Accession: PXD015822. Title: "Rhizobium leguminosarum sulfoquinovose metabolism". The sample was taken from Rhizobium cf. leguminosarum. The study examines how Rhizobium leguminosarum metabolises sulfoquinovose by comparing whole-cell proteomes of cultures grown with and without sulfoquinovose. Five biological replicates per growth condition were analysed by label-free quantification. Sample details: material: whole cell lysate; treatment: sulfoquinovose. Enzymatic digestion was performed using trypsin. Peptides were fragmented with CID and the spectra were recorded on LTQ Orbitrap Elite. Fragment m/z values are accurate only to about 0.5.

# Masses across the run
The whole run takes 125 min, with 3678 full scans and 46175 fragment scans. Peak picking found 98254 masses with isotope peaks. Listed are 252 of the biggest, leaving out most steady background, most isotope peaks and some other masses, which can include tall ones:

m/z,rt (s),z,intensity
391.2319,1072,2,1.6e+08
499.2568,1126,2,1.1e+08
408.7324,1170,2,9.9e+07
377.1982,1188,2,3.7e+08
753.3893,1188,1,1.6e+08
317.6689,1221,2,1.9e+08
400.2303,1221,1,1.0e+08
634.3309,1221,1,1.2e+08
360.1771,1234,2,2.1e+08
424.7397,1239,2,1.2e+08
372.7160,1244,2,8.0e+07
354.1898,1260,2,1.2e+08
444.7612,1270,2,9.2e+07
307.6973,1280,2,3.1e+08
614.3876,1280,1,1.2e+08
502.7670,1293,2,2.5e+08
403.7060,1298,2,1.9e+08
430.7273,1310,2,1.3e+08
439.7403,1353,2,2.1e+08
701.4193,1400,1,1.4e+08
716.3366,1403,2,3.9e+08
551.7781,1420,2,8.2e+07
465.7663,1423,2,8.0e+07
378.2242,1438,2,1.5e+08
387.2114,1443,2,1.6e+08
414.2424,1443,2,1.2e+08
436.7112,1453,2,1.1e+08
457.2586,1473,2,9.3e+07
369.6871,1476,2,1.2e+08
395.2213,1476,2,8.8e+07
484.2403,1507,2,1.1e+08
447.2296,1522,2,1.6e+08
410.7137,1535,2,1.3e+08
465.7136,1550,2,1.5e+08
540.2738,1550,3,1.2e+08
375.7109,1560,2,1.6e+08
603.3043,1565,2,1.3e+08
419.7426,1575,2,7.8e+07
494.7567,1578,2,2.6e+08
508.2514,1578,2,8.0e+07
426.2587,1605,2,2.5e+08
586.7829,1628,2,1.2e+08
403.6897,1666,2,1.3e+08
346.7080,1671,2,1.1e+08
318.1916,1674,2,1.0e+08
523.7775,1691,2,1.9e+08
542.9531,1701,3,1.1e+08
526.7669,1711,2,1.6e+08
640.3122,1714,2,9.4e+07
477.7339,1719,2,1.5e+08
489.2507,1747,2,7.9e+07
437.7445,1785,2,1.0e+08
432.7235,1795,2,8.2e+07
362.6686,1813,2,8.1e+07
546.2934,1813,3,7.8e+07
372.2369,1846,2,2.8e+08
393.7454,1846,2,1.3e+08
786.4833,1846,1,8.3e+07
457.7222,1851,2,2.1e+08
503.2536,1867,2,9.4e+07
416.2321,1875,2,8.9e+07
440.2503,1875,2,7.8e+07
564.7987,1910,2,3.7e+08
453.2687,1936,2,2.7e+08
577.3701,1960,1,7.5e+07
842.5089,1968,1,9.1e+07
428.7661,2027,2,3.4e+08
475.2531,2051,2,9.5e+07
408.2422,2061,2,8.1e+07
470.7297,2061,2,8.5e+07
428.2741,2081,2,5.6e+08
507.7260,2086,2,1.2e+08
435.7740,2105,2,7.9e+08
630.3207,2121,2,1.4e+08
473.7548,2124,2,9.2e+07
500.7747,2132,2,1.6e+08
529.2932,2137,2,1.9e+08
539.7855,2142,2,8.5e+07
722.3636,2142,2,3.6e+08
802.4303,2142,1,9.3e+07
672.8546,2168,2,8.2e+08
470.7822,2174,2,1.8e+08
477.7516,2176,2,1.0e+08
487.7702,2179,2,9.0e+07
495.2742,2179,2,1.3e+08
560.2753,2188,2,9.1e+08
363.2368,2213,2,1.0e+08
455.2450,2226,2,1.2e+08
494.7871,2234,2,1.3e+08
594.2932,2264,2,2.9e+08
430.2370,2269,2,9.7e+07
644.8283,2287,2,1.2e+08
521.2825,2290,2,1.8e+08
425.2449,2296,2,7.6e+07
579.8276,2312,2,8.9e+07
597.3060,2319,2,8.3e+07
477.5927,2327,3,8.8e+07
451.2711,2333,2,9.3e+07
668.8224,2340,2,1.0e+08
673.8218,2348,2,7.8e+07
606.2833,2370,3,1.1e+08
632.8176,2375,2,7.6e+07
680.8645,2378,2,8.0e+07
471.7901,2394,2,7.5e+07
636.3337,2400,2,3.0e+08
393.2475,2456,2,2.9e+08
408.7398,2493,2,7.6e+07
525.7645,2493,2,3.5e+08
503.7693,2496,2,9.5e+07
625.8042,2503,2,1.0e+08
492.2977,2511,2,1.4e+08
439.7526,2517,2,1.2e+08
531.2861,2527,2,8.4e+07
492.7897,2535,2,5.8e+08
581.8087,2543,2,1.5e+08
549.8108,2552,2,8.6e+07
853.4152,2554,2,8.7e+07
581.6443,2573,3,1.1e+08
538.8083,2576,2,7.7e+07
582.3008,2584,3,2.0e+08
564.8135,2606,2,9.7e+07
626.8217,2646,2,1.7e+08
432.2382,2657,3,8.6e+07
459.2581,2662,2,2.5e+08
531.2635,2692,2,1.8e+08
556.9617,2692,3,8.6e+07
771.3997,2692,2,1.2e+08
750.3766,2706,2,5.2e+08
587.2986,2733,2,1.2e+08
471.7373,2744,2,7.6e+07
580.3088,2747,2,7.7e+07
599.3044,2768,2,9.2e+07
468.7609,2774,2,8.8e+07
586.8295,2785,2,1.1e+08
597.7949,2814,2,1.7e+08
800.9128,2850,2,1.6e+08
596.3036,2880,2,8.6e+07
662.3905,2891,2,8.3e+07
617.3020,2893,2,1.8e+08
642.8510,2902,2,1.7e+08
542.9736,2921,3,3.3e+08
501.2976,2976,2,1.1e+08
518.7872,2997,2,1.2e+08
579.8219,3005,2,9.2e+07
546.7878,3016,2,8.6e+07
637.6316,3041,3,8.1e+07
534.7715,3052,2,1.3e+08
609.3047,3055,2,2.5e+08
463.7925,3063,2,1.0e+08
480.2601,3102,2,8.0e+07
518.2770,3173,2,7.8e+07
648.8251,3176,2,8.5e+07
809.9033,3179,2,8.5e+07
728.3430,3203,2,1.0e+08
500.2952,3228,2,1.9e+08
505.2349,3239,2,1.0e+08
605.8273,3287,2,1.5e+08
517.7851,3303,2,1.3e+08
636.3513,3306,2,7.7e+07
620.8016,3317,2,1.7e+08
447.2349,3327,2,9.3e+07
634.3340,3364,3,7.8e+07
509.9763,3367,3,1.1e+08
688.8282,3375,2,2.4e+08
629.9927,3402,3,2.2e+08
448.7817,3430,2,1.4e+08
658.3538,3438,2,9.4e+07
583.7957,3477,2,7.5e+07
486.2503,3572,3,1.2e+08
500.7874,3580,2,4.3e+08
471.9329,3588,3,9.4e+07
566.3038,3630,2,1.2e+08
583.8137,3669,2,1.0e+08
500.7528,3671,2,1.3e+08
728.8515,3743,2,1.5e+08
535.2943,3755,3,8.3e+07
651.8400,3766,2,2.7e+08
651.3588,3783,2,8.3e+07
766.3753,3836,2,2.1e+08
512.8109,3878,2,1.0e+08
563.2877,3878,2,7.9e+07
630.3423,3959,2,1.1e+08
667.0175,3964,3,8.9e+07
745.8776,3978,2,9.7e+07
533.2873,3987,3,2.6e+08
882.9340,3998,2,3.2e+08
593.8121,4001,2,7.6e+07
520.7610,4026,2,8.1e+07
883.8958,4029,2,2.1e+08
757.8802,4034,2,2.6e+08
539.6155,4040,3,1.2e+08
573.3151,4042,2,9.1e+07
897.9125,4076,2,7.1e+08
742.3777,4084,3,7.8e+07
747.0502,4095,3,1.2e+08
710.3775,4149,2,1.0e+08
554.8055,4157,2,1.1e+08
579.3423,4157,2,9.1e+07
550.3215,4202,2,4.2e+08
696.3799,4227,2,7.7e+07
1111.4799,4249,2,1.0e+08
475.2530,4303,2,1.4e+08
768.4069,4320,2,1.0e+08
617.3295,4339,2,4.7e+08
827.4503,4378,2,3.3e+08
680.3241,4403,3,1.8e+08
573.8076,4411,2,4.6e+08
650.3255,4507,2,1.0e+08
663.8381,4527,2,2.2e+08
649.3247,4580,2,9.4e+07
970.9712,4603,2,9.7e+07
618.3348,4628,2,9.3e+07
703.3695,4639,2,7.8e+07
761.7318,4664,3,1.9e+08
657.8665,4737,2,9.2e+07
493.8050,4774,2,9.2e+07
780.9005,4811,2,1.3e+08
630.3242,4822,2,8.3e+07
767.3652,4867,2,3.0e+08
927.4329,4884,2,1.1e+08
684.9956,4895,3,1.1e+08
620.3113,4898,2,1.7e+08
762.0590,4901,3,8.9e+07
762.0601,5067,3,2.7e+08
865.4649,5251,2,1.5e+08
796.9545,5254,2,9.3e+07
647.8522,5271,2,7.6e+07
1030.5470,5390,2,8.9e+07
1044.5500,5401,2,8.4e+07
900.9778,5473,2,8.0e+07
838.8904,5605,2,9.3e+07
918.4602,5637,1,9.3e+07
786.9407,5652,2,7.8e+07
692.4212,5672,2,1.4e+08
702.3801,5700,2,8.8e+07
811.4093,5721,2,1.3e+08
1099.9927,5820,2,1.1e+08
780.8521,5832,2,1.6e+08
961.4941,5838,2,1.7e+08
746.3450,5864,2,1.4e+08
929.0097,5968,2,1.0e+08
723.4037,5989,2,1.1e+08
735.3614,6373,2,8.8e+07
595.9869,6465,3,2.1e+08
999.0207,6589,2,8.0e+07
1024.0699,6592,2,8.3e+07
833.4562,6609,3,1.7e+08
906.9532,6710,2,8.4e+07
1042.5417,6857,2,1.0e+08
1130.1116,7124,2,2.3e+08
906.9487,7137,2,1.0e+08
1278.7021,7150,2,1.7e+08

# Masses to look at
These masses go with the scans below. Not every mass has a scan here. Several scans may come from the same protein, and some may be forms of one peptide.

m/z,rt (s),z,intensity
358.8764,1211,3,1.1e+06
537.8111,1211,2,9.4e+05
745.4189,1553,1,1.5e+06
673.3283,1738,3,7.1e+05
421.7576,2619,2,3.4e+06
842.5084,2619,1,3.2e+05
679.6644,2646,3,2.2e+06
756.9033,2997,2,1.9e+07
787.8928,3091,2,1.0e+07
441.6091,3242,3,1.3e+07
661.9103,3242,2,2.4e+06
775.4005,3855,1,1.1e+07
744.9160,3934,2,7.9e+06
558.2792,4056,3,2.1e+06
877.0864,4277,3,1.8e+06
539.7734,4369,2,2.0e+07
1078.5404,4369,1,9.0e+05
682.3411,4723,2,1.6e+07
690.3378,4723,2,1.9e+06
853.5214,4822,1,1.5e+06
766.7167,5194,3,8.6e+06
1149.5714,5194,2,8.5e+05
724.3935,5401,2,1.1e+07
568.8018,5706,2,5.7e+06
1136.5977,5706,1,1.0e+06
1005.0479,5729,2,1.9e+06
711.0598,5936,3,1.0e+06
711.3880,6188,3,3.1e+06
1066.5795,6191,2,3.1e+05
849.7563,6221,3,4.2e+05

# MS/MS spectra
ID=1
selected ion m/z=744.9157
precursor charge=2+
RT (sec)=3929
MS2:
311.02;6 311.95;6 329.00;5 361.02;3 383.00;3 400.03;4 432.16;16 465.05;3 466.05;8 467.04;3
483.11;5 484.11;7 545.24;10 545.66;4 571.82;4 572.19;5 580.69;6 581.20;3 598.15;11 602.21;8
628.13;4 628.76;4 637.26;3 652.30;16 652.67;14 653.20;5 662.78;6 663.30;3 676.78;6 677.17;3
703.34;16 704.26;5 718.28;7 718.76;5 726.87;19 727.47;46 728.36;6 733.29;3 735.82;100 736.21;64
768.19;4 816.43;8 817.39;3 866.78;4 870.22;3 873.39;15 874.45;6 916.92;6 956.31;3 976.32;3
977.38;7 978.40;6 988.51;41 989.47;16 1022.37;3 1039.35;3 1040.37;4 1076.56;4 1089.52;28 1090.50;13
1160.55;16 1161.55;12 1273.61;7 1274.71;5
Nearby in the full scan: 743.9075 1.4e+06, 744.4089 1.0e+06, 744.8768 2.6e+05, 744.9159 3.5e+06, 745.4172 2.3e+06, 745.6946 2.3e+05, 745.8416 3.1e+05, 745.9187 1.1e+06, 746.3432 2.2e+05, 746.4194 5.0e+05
Proposed peptides: {"QSIATN[Deamidated]GITGIALTK": "95%"}
Annotated peaks: 735.82 [precursor-H2O++]; 988.51 [y10]; 1089.52 [y11]; 703.34 [y7]; 1160.55 [y12]; 432.16 [y4]; 989.47 [y10 M+1]; 873.39 [y9]; 1090.50 [y11 M+1]; 1161.55 [y12 M+1]; 598.15 [b6-H2O]; 545.24 [y5]; 816.43 [y8]; 602.21 [y6]; 1273.61 [y13]; 484.11 [b5-NH3]; 874.45 [y9 M+1]; 580.69 [y12++]; 311.02 [b3-H2O]; 1274.71 [y13 M+1]; 329.00 [b3]; 704.26 [y7 M+1]; 483.11 [b5-H2O]; 1040.37 [b11-NH3]; 768.19 [b8-H2O]; 400.03 [b4]; 1039.35 [b11-H2O]; 817.39 [y8 M+1]; 637.26 [y13++]; 383.00 [b4-NH3]; 870.22 [b9-NH3]; 361.02 [y3]

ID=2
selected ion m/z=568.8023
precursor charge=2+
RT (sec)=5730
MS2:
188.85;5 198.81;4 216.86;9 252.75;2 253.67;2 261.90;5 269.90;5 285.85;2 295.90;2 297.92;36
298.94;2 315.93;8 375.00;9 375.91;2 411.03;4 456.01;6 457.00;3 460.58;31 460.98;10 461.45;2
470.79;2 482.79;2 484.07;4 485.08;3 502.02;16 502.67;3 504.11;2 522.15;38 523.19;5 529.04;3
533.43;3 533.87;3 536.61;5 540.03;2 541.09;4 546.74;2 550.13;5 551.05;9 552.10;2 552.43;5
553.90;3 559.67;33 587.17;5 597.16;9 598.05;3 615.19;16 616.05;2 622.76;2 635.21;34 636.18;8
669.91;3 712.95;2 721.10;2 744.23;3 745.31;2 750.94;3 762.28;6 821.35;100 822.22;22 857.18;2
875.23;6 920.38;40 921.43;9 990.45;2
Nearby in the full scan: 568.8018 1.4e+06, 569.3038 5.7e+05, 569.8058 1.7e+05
Proposed peptides: {"DTVWLFLDK": "99%"}
Annotated peaks: 821.35 [y6]; 920.38 [y7]; 522.15 [y4]; 297.92 [b3-H2O]; 635.21 [y5]; 559.67 [precursor-H2O++]; 460.58 [y7++]; 822.22 [y6 M+1]; 615.19 [b5]; 502.02 [b4]; 216.86 [b2]; 597.16 [b5-H2O]; 921.43 [y7 M+1]; 375.00 [y3]; 315.93 [b3]; 636.18 [y5 M+1]; 875.23 [b7]; 762.28 [b6]; 587.17 [a5]; 188.85 [a2]; 261.90 [y2]; 523.19 [y4 M+1]; 411.03 [y6++]; 484.07 [b4-H2O]; 744.23 [b6-H2O]; 598.05 [b5-H2O M+1]; 375.91 [y3 M+1]; 616.05 [b5 M+1]; 504.11 [y4-H2O]

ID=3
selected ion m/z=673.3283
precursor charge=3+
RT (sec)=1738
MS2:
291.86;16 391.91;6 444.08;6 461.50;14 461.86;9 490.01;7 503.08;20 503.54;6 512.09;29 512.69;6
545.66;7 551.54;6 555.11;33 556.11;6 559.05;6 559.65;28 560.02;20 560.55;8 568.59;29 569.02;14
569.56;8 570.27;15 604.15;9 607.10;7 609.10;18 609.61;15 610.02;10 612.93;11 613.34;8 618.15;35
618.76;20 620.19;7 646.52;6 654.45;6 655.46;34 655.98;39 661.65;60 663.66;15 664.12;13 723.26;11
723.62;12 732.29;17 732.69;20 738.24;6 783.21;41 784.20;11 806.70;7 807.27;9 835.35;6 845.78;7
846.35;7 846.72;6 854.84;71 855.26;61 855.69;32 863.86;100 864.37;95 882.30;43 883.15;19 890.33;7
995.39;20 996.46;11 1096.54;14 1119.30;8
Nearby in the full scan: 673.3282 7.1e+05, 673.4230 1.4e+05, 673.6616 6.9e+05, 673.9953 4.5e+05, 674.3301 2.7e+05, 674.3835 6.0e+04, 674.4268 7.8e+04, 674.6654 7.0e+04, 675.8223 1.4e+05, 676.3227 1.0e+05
Proposed peptides: {"YQGGHNAGHTLVIDGTSYK": "99%"}
Annotated peaks: 863.86 [y17++]; 854.84 [b17++]; 882.30 [y8]; 783.21 [y7]; 618.15 [b12++]; 555.11 [y5]; 568.59 [b11++]; 512.09 [b10++]; 559.65 [b11-H2O++]; 995.39 [y9]; 503.08 [b10-H2O++]; 732.69 [b14++]; 883.15 [y8 M+1]; 609.10 [b12-H2O++]; 291.86 [b2]; 570.27 [b17+++ or y17-H2O+++]; 1096.54 [y10]; 461.50 [b9++]; 723.26 [b14-H2O++]; 784.20 [y7 M+1]; 996.46 [y9 M+1]; 807.27 [y15++]; 845.78 [b17-H2O++]; 835.35 [y16++]; 738.24 [y14++]; 556.11 [y5 M+1]

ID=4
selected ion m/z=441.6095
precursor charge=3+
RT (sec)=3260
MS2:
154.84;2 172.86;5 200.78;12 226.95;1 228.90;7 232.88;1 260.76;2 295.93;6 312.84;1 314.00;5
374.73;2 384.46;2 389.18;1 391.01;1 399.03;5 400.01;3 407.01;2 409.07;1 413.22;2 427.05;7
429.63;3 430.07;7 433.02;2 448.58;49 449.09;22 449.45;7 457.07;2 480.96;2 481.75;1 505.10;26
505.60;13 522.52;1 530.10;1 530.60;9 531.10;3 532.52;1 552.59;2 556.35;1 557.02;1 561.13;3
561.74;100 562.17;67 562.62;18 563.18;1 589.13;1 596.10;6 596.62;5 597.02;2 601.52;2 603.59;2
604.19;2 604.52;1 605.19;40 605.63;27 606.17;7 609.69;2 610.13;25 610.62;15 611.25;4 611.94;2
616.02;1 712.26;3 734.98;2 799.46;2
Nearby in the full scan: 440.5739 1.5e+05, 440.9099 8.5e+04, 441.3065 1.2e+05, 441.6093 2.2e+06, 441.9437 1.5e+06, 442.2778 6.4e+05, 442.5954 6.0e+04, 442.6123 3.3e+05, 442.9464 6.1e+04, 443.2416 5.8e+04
Proposed peptides: {"LSLLPSGVVRPGK": "99%"}
Annotated peaks: 561.74 [y11++]; 448.58 [y9++]; 605.19 [y12++]; 505.10 [y10++]; 200.78 [b2]; 427.05 [b4]; 295.93 [b3-H2O]; 172.86 [a2]; 314.00 [b3]; 712.26 [y7]

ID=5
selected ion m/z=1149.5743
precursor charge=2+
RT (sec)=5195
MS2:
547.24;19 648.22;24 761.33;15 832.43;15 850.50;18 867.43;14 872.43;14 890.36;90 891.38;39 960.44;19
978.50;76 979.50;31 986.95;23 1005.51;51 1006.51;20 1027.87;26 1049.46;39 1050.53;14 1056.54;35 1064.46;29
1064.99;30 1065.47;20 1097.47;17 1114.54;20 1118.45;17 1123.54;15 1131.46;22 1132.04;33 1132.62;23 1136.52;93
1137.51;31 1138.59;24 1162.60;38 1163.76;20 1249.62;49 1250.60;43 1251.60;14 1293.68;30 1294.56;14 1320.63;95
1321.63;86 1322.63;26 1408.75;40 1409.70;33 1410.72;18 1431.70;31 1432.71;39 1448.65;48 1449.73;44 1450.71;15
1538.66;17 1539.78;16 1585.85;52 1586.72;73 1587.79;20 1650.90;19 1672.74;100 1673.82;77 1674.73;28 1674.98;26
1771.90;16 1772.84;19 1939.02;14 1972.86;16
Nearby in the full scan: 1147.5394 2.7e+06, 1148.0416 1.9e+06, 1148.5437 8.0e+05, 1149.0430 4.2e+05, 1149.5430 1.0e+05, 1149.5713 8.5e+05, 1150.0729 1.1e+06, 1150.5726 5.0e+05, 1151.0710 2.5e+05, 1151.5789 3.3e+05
Proposed peptides: {"GLGVAEVSHQAIMDELTSVADR": "99%"}
Annotated peaks: 1672.74 [y15]; 1320.63 [y12]; 1136.52 [y10]; 890.36 [y8]; 1321.63 [y12 M+1]; 1673.82 [y15 M+1]; 978.50 [b10]; 1585.85 [y14]; 1005.51 [y9]; 1249.62 [y11]; 1448.65 [y13]; 1449.73 [y13 M+1]; 1250.60 [y11 M+1]; 1408.75 [b14]; 1049.46 [b11]; 891.38 [y8 M+1]; 1162.60 [b12]; 1409.70 [b14 M+1]; 1431.70 [y13-NH3]; 1137.51 [y10 M+1]; 979.50 [b10 M+1]; 1064.99 [y20++]; 1293.68 [b13]; 648.22 [y6]; 986.95 [y18++]; 1163.76 [b12 M+1]; 1006.51 [y9 M+1]; 1650.90 [b16]; 1772.84 [y16 M+1]; 960.44 [b10-H2O]; 547.24 [y5]; 850.50 [b9]; 1118.45 [y10-H2O]; 1771.90 [y16]; 832.43 [b9-H2O]; 761.33 [y7]; 1050.53 [b11 M+1]; 1294.56 [b13 M+1]; 872.43 [y8-H2O]

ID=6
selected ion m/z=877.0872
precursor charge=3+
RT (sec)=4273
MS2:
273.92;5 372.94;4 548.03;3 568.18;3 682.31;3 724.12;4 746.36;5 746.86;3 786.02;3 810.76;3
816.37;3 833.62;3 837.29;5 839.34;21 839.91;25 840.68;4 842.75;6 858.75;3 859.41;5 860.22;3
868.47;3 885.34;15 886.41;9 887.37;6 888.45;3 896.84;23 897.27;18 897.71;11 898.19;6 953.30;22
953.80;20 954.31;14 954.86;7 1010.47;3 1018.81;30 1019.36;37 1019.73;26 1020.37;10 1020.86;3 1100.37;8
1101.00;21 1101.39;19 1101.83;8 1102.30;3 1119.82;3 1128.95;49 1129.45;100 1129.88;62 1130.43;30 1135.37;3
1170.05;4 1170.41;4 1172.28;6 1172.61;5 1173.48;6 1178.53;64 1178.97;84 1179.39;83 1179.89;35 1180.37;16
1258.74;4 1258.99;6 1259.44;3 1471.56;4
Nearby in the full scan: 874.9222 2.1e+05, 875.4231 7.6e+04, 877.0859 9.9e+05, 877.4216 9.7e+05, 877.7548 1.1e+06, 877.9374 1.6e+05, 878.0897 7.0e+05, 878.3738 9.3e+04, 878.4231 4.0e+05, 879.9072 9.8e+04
Proposed peptides: {"IC[Carbamidomethyl]VGYMLDGEQIDHLPASQGAQAR": "99%"}
Annotated peaks: 1129.45 [y21++]; 1178.97 [y22++]; 1019.36 [y19++]; 839.91 [y16++]; 896.84 [y17++]; 953.30 [y18++]; 1101.00 [y20++]; 885.34 [y9]; 886.41 [y9 M+1]; 746.36 [y14++]; 837.29 [b7]; 724.12 [b6]; 1258.74 [y23++]; 682.31 [y13++]; 868.47 [y9-NH3]; 816.37 [b14++]

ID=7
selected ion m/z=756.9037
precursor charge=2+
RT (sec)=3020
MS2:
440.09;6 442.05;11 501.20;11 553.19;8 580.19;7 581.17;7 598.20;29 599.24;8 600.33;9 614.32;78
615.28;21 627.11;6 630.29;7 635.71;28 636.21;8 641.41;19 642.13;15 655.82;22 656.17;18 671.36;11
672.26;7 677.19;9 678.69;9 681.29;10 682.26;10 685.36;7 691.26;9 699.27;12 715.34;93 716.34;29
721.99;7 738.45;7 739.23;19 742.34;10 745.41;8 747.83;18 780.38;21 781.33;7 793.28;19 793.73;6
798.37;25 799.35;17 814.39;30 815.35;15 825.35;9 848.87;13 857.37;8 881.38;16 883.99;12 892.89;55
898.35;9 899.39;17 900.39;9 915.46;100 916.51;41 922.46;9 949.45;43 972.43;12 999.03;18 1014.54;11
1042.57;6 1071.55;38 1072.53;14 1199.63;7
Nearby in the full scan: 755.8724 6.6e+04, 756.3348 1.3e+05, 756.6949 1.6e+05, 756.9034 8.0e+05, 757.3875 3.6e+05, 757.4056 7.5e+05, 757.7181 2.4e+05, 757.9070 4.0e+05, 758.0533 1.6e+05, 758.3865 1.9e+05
Proposed peptides: {"LEAQGVTVTPDNLR": "99%"}
Annotated peaks: 915.46 [y8]; 715.34 [y6]; 614.32 [y5]; 916.51 [y8 M+1]; 1071.55 [y10]; 814.39 [y7]; 598.20 [b6]; 716.34 [y6 M+1]; 798.37 [b8]; 780.38 [b8-H2O]; 615.28 [y5 M+1]; 747.83 [precursor-H2O++]; 799.35 [b8 M+1]; 899.39 [b9]; 881.38 [b9-H2O]; 815.35 [y7 M+1]; 1072.53 [y10 M+1]; 699.27 [b7]; 671.36 [a7]; 1014.54 [y9]; 442.05 [b4]; 681.29 [b7-H2O]; 900.39 [b9 M+1]; 600.33 [y11++]; 599.24 [b6 M+1]; 580.19 [b6-H2O]; 1199.63 [y11]

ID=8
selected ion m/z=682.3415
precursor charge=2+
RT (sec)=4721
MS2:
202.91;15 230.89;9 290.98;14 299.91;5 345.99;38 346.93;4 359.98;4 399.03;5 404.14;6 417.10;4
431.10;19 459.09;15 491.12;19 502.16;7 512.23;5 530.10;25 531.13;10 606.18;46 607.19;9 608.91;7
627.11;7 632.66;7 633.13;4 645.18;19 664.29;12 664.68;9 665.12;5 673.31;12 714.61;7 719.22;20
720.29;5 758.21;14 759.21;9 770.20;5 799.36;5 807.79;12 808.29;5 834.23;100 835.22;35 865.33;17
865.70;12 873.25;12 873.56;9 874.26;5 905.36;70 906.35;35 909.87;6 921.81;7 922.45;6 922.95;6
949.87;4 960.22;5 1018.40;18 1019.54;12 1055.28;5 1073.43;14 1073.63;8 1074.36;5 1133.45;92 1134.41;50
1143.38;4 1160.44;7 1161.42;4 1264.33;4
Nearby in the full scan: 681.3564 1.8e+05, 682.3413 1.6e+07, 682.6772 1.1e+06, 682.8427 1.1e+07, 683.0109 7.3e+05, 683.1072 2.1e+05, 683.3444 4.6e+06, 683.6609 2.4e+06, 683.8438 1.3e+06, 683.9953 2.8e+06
Proposed peptides: {"VMDLADLDSLSGK": "99%"}
Annotated peaks: 834.23 [y8]; 1133.45 [y11]; 905.36 [y9]; 1134.41 [y11 M+1]; 606.18 [y6]; 345.99 [b3]; 906.35 [y9 M+1]; 835.22 [y8 M+1]; 530.10 [b5]; 719.22 [y7]; 431.10 [a4]; 491.12 [y5]; 645.18 [b6]; 1018.40 [y10]; 459.09 [b4]; 202.91 [a2]; 758.21 [b7]; 1073.43 [b10]; 290.98 [y3]; 673.31 [precursor-H2O++]; 1019.54 [y10 M+1]; 873.25 [b8]; 531.13 [b5 M+1]; 607.19 [y6 M+1]; 759.21 [b7 M+1]; 230.89 [b2]; 632.66 [y12++]; 627.11 [b6-H2O]; 502.16 [a5]; 1160.44 [b11]; 404.14 [y4]; 720.29 [y7 M+1]; 960.22 [b9]; 512.23 [b5-H2O]; 1055.28 [b10-H2O]; 1264.33 [y12]; 359.98 [y7++]; 1143.38 [b11-NH3]; 1161.42 [b11 M+1]

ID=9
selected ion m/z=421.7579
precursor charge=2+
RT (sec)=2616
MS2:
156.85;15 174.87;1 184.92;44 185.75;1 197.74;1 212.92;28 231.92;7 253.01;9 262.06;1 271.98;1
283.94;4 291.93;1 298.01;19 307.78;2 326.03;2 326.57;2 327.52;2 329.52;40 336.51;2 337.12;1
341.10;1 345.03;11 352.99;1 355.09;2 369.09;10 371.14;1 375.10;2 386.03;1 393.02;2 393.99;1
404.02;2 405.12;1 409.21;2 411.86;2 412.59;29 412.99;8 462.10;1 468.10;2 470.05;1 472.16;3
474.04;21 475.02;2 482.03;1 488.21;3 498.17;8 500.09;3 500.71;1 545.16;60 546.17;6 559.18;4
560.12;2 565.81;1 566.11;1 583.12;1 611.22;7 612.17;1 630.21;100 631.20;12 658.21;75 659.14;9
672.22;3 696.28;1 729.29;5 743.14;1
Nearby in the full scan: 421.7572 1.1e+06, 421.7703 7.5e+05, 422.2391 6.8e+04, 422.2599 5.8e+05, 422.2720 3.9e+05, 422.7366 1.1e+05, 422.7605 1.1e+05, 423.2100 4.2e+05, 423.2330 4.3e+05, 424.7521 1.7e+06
Proposed peptides: {"ALIAEIGR": "99%"}
Annotated peaks: 658.21 [y6]; 545.16 [y5]; 184.92 [b2]; 329.52 [y6++]; 412.59 [precursor-H2O++]; 474.04 [y4]; 298.01 [b3]; 156.85 [y1-H2O or a2]; 345.03 [y3]; 369.09 [b4]; 659.14 [y6 M+1]; 498.17 [b5]; 611.22 [b6]; 231.92 [y2]; 546.17 [y5 M+1]; 475.02 [y4 M+1]; 612.17 [b6 M+1]

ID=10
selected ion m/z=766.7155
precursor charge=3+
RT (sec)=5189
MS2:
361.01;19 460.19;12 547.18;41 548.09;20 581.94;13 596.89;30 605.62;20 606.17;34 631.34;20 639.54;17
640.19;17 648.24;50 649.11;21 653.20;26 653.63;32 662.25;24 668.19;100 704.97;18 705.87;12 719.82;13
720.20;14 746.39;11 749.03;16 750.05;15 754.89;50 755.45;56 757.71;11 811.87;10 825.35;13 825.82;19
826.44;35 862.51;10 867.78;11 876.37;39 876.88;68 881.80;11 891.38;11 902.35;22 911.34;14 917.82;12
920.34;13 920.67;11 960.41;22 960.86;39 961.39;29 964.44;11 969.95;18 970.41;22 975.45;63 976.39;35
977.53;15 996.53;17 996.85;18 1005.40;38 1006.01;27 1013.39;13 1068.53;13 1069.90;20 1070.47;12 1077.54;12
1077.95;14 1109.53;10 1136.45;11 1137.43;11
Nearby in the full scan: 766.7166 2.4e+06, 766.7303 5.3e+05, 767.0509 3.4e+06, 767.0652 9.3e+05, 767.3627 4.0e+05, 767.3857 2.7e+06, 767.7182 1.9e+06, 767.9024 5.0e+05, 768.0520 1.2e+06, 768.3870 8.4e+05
The same neutral mass as scan 5, in a different charge state and at about the same time. The peaks in common include that scan's y5, y6, y9 and y10.
Proposed peptides: {"GLGVAEVSHQAIMDELTSVADR": "90%"}
Annotated peaks: 876.88 [b17++]; 648.24 [y6]; 547.18 [y5]; 1005.40 [y9]; 960.41 [b10-H2O or b19-H2O++]; 649.11 [y6 M+1]; 548.09 [y5 M+1]; 825.82 [b16++]; 361.01 [y3]; 704.97 [b14++]; 581.94 [b12++]; 460.19 [y4]; 1136.45 [y10]

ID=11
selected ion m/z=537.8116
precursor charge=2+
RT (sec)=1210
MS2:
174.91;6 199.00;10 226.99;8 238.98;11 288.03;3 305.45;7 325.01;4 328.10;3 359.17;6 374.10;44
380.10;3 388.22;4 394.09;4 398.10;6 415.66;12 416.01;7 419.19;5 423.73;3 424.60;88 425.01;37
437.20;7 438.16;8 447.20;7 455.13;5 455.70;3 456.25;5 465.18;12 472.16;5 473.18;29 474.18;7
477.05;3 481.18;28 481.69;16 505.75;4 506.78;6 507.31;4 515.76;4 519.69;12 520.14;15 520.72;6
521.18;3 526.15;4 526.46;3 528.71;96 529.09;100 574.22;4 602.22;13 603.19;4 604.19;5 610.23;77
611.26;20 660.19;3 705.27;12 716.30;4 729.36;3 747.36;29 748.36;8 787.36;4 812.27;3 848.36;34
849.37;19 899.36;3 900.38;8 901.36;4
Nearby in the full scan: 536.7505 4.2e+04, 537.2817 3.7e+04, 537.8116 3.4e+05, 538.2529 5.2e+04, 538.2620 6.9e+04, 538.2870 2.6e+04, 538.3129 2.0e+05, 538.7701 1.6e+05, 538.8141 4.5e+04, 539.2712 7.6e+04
Proposed peptides: {"ILTHHNALR": "99%"}
Annotated peaks: 529.09 [precursor-H2O++]; 424.60 [y7++]; 610.23 [y5]; 374.10 [y6++]; 848.36 [y7]; 473.18 [y4]; 747.36 [y6]; 481.18 [y8++]; 611.26 [y5 M+1]; 849.37 [y7 M+1]; 602.22 [b5]; 415.66 [y7-H2O++]; 465.18 [b4]; 199.00 [a2]; 226.99 [b2]; 748.36 [y6 M+1]; 900.38 [b8]; 474.18 [y4 M+1]; 447.20 [b4-H2O]; 437.20 [a4]; 359.17 [y3]; 455.13 [y4-H2O]; 901.36 [b8 M+1]; 787.36 [b7]; 574.22 [a5]; 603.19 [b5 M+1]; 716.30 [b6]; 288.03 [y2]; 328.10 [b3]

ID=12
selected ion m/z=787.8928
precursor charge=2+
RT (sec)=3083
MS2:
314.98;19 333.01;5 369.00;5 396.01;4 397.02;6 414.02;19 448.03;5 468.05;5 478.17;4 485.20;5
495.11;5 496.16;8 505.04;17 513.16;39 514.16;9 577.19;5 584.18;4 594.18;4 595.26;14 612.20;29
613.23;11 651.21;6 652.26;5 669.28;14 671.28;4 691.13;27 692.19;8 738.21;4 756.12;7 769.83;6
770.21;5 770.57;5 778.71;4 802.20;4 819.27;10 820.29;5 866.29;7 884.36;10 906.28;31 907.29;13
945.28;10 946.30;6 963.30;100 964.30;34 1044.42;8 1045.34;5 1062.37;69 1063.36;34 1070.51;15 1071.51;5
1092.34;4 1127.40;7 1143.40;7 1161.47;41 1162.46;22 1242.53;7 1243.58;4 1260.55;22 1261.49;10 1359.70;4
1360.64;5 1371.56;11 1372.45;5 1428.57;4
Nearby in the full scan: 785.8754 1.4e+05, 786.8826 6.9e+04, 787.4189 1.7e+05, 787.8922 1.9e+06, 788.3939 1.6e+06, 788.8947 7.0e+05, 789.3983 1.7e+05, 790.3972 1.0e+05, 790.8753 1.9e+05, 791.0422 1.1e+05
Proposed peptides: {"TNVVVVGSQWGDEGK": "99%"}
Annotated peaks: 963.30 [y9]; 1062.37 [y10]; 1161.47 [y11]; 513.16 [b5]; 964.30 [y9 M+1]; 1063.36 [y10 M+1]; 906.28 [y8]; 612.20 [b6]; 691.13 [y6]; 1162.46 [y11 M+1]; 1260.55 [y12]; 414.02 [b4]; 314.98 [b3]; 505.04 [y5]; 1070.51 [b10]; 669.28 [b7]; 595.26 [b6-NH3]; 907.29 [y8 M+1]; 1371.56 [b13]; 613.23 [b6 M+1]; 884.36 [b9]; 1261.49 [y12 M+1]; 945.28 [y9-H2O]; 819.27 [y7]; 514.16 [b5 M+1]; 1044.42 [y10-H2O]; 692.19 [y6 M+1]; 496.16 [b5-NH3]; 1127.40 [b11]; 1143.40 [y11-H2O]; 866.29 [b9-H2O]; 397.02 [b4-NH3]; 651.21 [b7-H2O]; 1071.51 [b10 M+1]; 1372.45 [b13 M+1]; 485.20 [a5]; 495.11 [b5-H2O]; 333.01 [y3]; 820.29 [y7 M+1]; 448.03 [y4]; 1359.70 [y13]; 396.01 [b4-H2O]; 802.20 [y7-NH3]; 1428.57 [b14]; 671.28 [y13-H2O++]; 594.18 [b6-H2O]; 738.21 [b8-H2O]; 584.18 [a6]

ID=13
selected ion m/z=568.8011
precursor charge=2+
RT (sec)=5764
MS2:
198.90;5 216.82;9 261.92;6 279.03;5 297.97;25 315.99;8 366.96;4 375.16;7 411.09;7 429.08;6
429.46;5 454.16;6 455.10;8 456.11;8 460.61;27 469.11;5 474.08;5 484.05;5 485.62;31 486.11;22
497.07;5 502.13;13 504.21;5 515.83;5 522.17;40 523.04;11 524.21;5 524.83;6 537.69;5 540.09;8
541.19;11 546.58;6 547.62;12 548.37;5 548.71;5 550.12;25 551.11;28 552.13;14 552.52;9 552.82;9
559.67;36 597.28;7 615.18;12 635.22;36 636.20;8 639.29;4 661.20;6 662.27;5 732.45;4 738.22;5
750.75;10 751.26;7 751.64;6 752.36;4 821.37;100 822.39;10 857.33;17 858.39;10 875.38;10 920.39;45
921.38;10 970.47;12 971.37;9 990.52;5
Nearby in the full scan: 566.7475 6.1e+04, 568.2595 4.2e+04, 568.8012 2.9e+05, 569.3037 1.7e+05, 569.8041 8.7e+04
Same precursor as scan 2. Recurring here: scan 2's b7, y3, y4, y5, y6, y6++, y7 and y7++.
Proposed peptides: {"DTVWLFLDK": "99%"}
Annotated peaks: 821.37 [y6]; 920.39 [y7]; 522.17 [y4]; 559.67 [precursor-H2O++]; 635.22 [y5]; 460.61 [y7++]; 297.97 [b3-H2O]; 857.33 [b7-H2O]; 502.13 [b4]; 615.18 [b5]; 523.04 [y4 M+1]; 875.38 [b7]; 858.39 [b7-H2O M+1]; 822.39 [y6 M+1]; 921.38 [y7 M+1]; 315.99 [b3]; 636.20 [y5 M+1]; 375.16 [y3]; 597.28 [b5-H2O]; 411.09 [y6++]; 484.05 [b4-H2O]; 474.08 [a4]; 504.21 [y4-H2O]; 990.52 [b8]; 198.90 [b2-H2O]

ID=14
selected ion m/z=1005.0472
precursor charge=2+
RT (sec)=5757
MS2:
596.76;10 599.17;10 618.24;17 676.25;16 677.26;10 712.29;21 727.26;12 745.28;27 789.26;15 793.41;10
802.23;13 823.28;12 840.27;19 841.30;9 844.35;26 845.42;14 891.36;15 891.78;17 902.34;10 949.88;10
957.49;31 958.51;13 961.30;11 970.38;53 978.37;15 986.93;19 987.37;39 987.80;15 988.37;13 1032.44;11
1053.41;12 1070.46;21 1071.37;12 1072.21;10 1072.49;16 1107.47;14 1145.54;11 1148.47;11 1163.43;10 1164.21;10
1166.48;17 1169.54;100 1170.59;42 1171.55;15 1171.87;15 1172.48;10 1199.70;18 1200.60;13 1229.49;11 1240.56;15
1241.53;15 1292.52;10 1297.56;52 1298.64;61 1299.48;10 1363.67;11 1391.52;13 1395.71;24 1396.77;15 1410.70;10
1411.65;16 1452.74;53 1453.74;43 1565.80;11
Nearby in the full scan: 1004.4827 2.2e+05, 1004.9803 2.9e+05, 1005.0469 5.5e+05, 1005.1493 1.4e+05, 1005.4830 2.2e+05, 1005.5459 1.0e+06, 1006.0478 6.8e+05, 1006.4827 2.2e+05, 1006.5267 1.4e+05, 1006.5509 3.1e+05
Proposed peptides: {"QVEELIGAPVALLSTSPER": "99%"}
Annotated peaks: 1169.54 [y11]; 1297.56 [y13]; 1170.59 [y11 M+1]; 712.29 [b6]; 840.27 [b8]; 676.25 [y6]; 1072.49 [y10]; 1240.56 [y12]; 789.26 [y7]; 1241.53 [y12 M+1]; 891.36 [y17++]; 1107.47 [b11]; 823.28 [b8-NH3]; 1410.70 [y14]; 599.17 [b5]; 902.34 [y8]; 841.30 [b8 M+1]

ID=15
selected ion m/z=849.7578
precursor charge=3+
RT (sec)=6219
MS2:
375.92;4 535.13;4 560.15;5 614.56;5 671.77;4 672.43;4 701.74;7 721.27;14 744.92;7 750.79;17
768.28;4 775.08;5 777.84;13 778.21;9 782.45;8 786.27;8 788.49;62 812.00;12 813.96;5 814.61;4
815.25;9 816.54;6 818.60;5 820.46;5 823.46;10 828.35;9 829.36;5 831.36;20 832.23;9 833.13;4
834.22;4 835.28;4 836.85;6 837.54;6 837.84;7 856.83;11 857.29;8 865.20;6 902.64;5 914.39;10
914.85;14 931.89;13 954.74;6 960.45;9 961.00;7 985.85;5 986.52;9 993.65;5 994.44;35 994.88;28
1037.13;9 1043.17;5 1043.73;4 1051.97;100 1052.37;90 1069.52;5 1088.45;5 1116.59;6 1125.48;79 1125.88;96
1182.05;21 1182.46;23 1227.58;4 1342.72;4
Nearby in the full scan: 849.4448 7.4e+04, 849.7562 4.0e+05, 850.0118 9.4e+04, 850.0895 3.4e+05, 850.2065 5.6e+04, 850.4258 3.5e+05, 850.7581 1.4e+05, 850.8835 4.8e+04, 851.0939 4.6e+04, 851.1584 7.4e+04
Proposed peptides: {"LALFDC[Carbamidomethyl]DGTLVDSAGLIHETMLR": "99%"}
Annotated peaks: 1051.97 [y19++]; 1125.88 [y20++]; 788.49 [y21+++]; 994.44 [y18++]; 1182.46 [y21++]; 750.79 [y20+++]; 721.27 [y13++]; 914.85 [y17++]; 777.84 [y14++]; 856.83 [y16++]; 828.35 [y15++]; 786.27 [y6]; 560.15 [b5]; 614.56 [y11++]; 1069.52 [y9]; 1088.45 [b10-H2O]; 835.28 [b7]; 1227.58 [y11]; 671.77 [y12++]; 1342.72 [y12]

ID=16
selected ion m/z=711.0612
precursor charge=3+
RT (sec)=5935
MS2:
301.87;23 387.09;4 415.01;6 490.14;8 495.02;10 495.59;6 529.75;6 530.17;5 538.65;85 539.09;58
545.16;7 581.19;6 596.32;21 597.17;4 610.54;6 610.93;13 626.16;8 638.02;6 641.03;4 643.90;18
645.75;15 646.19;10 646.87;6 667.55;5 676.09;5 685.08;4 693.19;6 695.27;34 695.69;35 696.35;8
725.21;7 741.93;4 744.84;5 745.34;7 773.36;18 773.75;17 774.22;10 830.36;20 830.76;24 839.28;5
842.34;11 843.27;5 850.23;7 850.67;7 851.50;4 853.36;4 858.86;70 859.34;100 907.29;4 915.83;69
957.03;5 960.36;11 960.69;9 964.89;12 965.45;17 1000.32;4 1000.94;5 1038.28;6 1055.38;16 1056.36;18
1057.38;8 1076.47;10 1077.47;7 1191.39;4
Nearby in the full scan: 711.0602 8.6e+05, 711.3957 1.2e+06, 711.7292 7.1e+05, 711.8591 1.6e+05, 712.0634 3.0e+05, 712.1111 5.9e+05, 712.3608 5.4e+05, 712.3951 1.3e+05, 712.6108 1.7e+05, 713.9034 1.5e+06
Proposed peptides: {"MAVIGNGVVVDPHALIAEIGR": "99%"}
Annotated peaks: 859.34 [y17++]; 538.65 [y10++]; 915.83 [y18++]; 695.69 [y13++]; 830.76 [y16++]; 301.87 [b3]; 596.32 [y11++]; 773.36 [y15++]; 643.90 [y19+++]; 965.45 [y19++]; 1055.38 [b11]; 610.93 [y18+++]; 842.34 [y8]; 646.19 [y12++]; 1076.47 [y10]; 490.14 [y9++]; 626.16 [b7-NH3]; 725.21 [b8-NH3]; 545.16 [y5]; 1077.47 [y10 M+1]; 415.01 [b4]; 744.84 [y14++]; 843.27 [y8 M+1]; 1191.39 [y11]

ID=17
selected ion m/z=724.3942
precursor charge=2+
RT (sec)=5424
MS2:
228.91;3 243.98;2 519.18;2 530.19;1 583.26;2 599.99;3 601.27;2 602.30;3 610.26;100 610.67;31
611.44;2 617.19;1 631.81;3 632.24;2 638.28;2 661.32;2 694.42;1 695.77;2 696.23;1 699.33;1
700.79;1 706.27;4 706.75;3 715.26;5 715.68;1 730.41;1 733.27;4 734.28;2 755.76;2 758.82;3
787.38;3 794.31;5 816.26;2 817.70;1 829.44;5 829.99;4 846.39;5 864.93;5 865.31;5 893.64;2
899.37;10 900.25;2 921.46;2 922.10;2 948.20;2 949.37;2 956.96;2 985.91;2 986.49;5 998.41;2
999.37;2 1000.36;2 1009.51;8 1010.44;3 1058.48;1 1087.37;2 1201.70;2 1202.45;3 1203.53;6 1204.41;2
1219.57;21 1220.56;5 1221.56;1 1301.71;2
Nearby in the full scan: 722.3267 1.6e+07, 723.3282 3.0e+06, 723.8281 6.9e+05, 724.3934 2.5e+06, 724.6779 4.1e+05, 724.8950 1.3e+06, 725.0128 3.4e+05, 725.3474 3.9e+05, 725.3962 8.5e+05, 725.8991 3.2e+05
Proposed peptides: {"VEPIYITLEGWK": "99%"}
Annotated peaks: 610.26 [y10++]; 1219.57 [y10]; 1009.51 [y8]; 1220.56 [y10 M+1]; 846.39 [y7]; 829.44 [y7-NH3]; 733.27 [y6]; 602.30 [b5]; 228.91 [b2]; 1202.45 [y10-NH3]; 1010.44 [y8 M+1]; 734.28 [y6 M+1]

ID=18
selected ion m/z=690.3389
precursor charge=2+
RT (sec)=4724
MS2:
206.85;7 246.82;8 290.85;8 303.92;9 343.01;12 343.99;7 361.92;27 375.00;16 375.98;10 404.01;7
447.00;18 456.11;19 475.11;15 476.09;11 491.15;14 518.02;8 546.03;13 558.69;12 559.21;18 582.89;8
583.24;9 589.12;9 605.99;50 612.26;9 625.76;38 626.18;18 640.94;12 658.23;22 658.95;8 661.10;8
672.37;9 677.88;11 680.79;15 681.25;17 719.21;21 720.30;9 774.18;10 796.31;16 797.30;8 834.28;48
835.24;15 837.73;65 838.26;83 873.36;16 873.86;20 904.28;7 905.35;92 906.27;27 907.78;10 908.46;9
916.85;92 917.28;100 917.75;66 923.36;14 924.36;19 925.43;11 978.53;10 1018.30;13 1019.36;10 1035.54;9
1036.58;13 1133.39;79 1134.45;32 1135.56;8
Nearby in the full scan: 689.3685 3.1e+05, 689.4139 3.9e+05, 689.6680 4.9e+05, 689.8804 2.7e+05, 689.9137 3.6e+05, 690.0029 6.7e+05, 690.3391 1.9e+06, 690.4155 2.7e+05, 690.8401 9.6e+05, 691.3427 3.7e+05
Against scan 8, the neutral mass is about 15.99 Da heavier. Shared peaks include that scan's y4, y5, y6, y7, y8, y9, y10 and y11. Moved by the same mass: scan 8's b2 to 246.82, b3 to 361.92, b4 to 475.11, b5 to 546.03, b6 to 661.10.
Proposed peptides: {"VM[Oxidation]DLADLDSLSGK": "99%"}
Annotated peaks: 905.35 [y9]; 1133.39 [y11]; 605.99 [y6]; 834.28 [y8]; 1134.45 [y11 M+1]; 361.92 [b3]; 906.27 [y9 M+1]; 719.21 [y7]; 447.00 [a4]; 681.25 [precursor-H2O++]; 835.24 [y8 M+1]; 475.11 [b4]; 491.15 [y5]; 546.03 [b5]; 1018.30 [y10]; 640.94 [y12++]; 774.18 [b7]; 1019.36 [y10 M+1]; 720.30 [y7 M+1]; 589.12 [y6-NH3]; 246.82 [b2]; 518.02 [a5]; 661.10 [b6]; 404.01 [y4]

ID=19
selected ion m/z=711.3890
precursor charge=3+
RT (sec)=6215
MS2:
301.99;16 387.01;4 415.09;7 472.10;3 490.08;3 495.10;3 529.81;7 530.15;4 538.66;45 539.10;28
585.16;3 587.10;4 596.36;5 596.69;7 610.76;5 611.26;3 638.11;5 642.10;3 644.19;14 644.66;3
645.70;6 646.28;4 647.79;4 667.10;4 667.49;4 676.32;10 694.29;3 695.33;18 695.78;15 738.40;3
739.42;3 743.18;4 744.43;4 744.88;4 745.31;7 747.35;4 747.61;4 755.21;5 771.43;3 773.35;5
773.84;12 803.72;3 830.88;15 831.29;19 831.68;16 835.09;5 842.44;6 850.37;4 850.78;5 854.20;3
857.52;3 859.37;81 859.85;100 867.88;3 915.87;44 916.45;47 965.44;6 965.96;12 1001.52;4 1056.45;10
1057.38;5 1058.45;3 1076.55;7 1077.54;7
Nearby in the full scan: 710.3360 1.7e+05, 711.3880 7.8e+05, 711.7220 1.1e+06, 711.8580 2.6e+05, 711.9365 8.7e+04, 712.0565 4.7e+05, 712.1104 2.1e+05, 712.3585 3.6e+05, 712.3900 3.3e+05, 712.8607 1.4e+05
Relative to scan 16, the neutral mass is about 0.98 Da heavier. Shared peaks include scan 16's b3, b4, y10, y10++, y11++, y13++, y14++ and y15++.
Proposed peptides: {"MAVIGN[Deamidated]GVVVDPHALIAEIGR": "98%"}
Annotated peaks: 859.85 [y17++]; 916.45 [y18++]; 538.66 [y10++]; 831.29 [y16++]; 695.33 [y13++]; 301.99 [b3]; 644.19 [b7]; 965.96 [y19++]; 773.84 [y15++]; 1056.45 [b11]; 1076.55 [y10]; 415.09 [b4]; 596.36 [y11++]; 1057.38 [b11 M+1]; 744.88 [y14++]; 472.10 [b5]; 771.43 [y7]

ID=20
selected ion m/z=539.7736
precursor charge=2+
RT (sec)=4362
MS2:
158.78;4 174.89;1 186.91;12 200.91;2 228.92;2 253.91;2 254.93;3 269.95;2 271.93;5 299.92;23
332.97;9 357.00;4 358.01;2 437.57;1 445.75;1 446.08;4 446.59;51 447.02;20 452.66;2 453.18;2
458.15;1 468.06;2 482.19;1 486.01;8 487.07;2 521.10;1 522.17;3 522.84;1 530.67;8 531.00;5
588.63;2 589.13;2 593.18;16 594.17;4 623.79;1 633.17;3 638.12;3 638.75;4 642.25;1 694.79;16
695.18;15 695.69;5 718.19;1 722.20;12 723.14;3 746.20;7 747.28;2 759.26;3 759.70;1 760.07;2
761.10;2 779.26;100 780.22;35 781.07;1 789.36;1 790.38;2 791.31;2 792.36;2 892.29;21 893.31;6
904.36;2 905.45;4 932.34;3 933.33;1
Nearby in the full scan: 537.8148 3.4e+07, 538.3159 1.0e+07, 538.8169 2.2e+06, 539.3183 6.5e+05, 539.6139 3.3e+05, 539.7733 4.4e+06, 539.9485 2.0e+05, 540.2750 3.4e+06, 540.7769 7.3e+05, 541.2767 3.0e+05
Proposed peptides: {"DAIGEFLGEK": "99%"}
Annotated peaks: 779.26 [y7]; 446.59 [y8++]; 780.22 [y7 M+1]; 299.92 [b3]; 892.29 [y8]; 593.18 [y5]; 186.91 [b2]; 722.20 [y6]; 332.97 [y3]; 530.67 [precursor-H2O++]; 486.01 [b5]; 746.20 [b7]; 893.31 [y8 M+1]; 271.93 [a3]; 446.08 [y4]; 594.17 [y5 M+1]; 357.00 [b4]; 723.14 [y6 M+1]; 633.17 [b6]; 932.34 [b9]; 468.06 [b5-H2O]; 904.36 [a9]; 747.28 [b7 M+1]; 487.07 [b5 M+1]; 933.33 [b9 M+1]

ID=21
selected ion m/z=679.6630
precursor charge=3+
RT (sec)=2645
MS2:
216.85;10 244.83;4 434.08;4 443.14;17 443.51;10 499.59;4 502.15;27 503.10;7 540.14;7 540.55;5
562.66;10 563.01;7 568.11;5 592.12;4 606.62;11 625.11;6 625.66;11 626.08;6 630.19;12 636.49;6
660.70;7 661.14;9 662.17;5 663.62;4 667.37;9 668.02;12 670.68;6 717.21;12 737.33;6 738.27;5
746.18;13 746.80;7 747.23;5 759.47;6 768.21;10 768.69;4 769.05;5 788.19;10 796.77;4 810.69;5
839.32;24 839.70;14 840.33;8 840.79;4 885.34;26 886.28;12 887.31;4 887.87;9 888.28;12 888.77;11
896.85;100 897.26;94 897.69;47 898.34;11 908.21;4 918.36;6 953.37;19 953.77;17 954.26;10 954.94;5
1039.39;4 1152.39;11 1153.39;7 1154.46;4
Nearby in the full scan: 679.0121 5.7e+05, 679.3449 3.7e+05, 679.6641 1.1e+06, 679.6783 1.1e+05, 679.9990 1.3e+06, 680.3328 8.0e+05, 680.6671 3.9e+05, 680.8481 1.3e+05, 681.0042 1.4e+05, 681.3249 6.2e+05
Relative to scan 6, this peptide measures about 592.27 Da lighter. Recurring here: that scan's y9, y14++, y17++ and y18++.
Proposed peptides: {"MLDGEQIDHLPASQGAQAR": "99%"}
Annotated peaks: 896.85 [y17++]; 502.15 [y5]; 885.34 [y9]; 839.32 [y16++]; 953.37 [y18++]; 443.14 [y9++]; 746.18 [y14++]; 630.19 [y6]; 717.21 [y7]; 886.28 [y9 M+1]; 1152.39 [b10]; 788.19 [y8]; 768.21 [b14++]; 661.14 [b12++]; 1153.39 [b10 M+1]; 503.10 [y5 M+1]; 737.33 [y14-H2O++]; 625.11 [b11++]; 810.69 [y15++]; 1039.39 [b9]; 499.59 [y10++]; 796.77 [b15++]; 434.08 [y9-H2O++]

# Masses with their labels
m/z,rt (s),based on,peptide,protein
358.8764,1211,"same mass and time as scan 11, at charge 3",ILTHHNALR,purA
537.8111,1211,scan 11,ILTHHNALR,purA
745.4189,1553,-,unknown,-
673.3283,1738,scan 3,YQGGHNAGHTLVIDGTSYK,purA
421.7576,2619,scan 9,ALIAEIGR,purA
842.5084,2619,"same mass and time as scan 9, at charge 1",ALIAEIGR,purA
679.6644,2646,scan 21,MLDGEQIDHLPASQGAQAR,purA
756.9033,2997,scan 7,LEAQGVTVTPDNLR,purA
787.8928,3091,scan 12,TNVVVVGSQWGDEGK,purA
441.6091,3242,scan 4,LSLLPSGVVRPGK,purA
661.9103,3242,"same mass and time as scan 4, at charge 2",LSLLPSGVVRPGK,purA
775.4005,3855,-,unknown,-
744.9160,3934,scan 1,QSIATN[Deamidated]GITGIALTK,purA
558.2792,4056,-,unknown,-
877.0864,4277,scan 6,IC[Carbamidomethyl]VGYMLDGEQIDHLPASQGAQAR,purA
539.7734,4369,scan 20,DAIGEFLGEK,purA
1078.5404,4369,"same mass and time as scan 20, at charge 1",DAIGEFLGEK,purA
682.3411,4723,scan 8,VMDLADLDSLSGK,a variant or close relative of purA
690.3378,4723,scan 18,VM[Oxidation]DLADLDSLSGK,a variant or close relative of purA
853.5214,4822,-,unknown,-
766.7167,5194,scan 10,GLGVAEVSHQAIMDELTSVADR,a variant or close relative of purA
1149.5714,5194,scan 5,GLGVAEVSHQAIMDELTSVADR,a variant or close relative of purA
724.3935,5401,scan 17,VEPIYITLEGWK,a variant or close relative of purA
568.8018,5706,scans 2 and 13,DTVWLFLDK,purA
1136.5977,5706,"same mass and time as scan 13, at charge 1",DTVWLFLDK,purA
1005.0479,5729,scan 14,QVEELIGAPVALLSTSPER,purA
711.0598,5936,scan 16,MAVIGNGVVVDPHALIAEIGR,purA
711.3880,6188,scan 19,MAVIGN[Deamidated]GVVVDPHALIAEIGR,purA
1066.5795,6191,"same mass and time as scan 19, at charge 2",MAVIGN[Deamidated]GVVVDPHALIAEIGR,purA
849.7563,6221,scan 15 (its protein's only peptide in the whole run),LALFDC[Carbamidomethyl]DGTLVDSAGLIHETMLR,HAD-IA family hydrolase (A0A7Y2W699) (rests on one peptide)

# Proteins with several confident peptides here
- Scans 1, 2, 3, 4, 5, 6, 7, 8, 9, 10, 11, 12, 13, 14, 16, 17, 18, 19, 20 and 21: 16 peptides of Adenylosuccinate synthetase (purA, B5ZMS8, Rhizobium leguminosarum) or of its close relatives.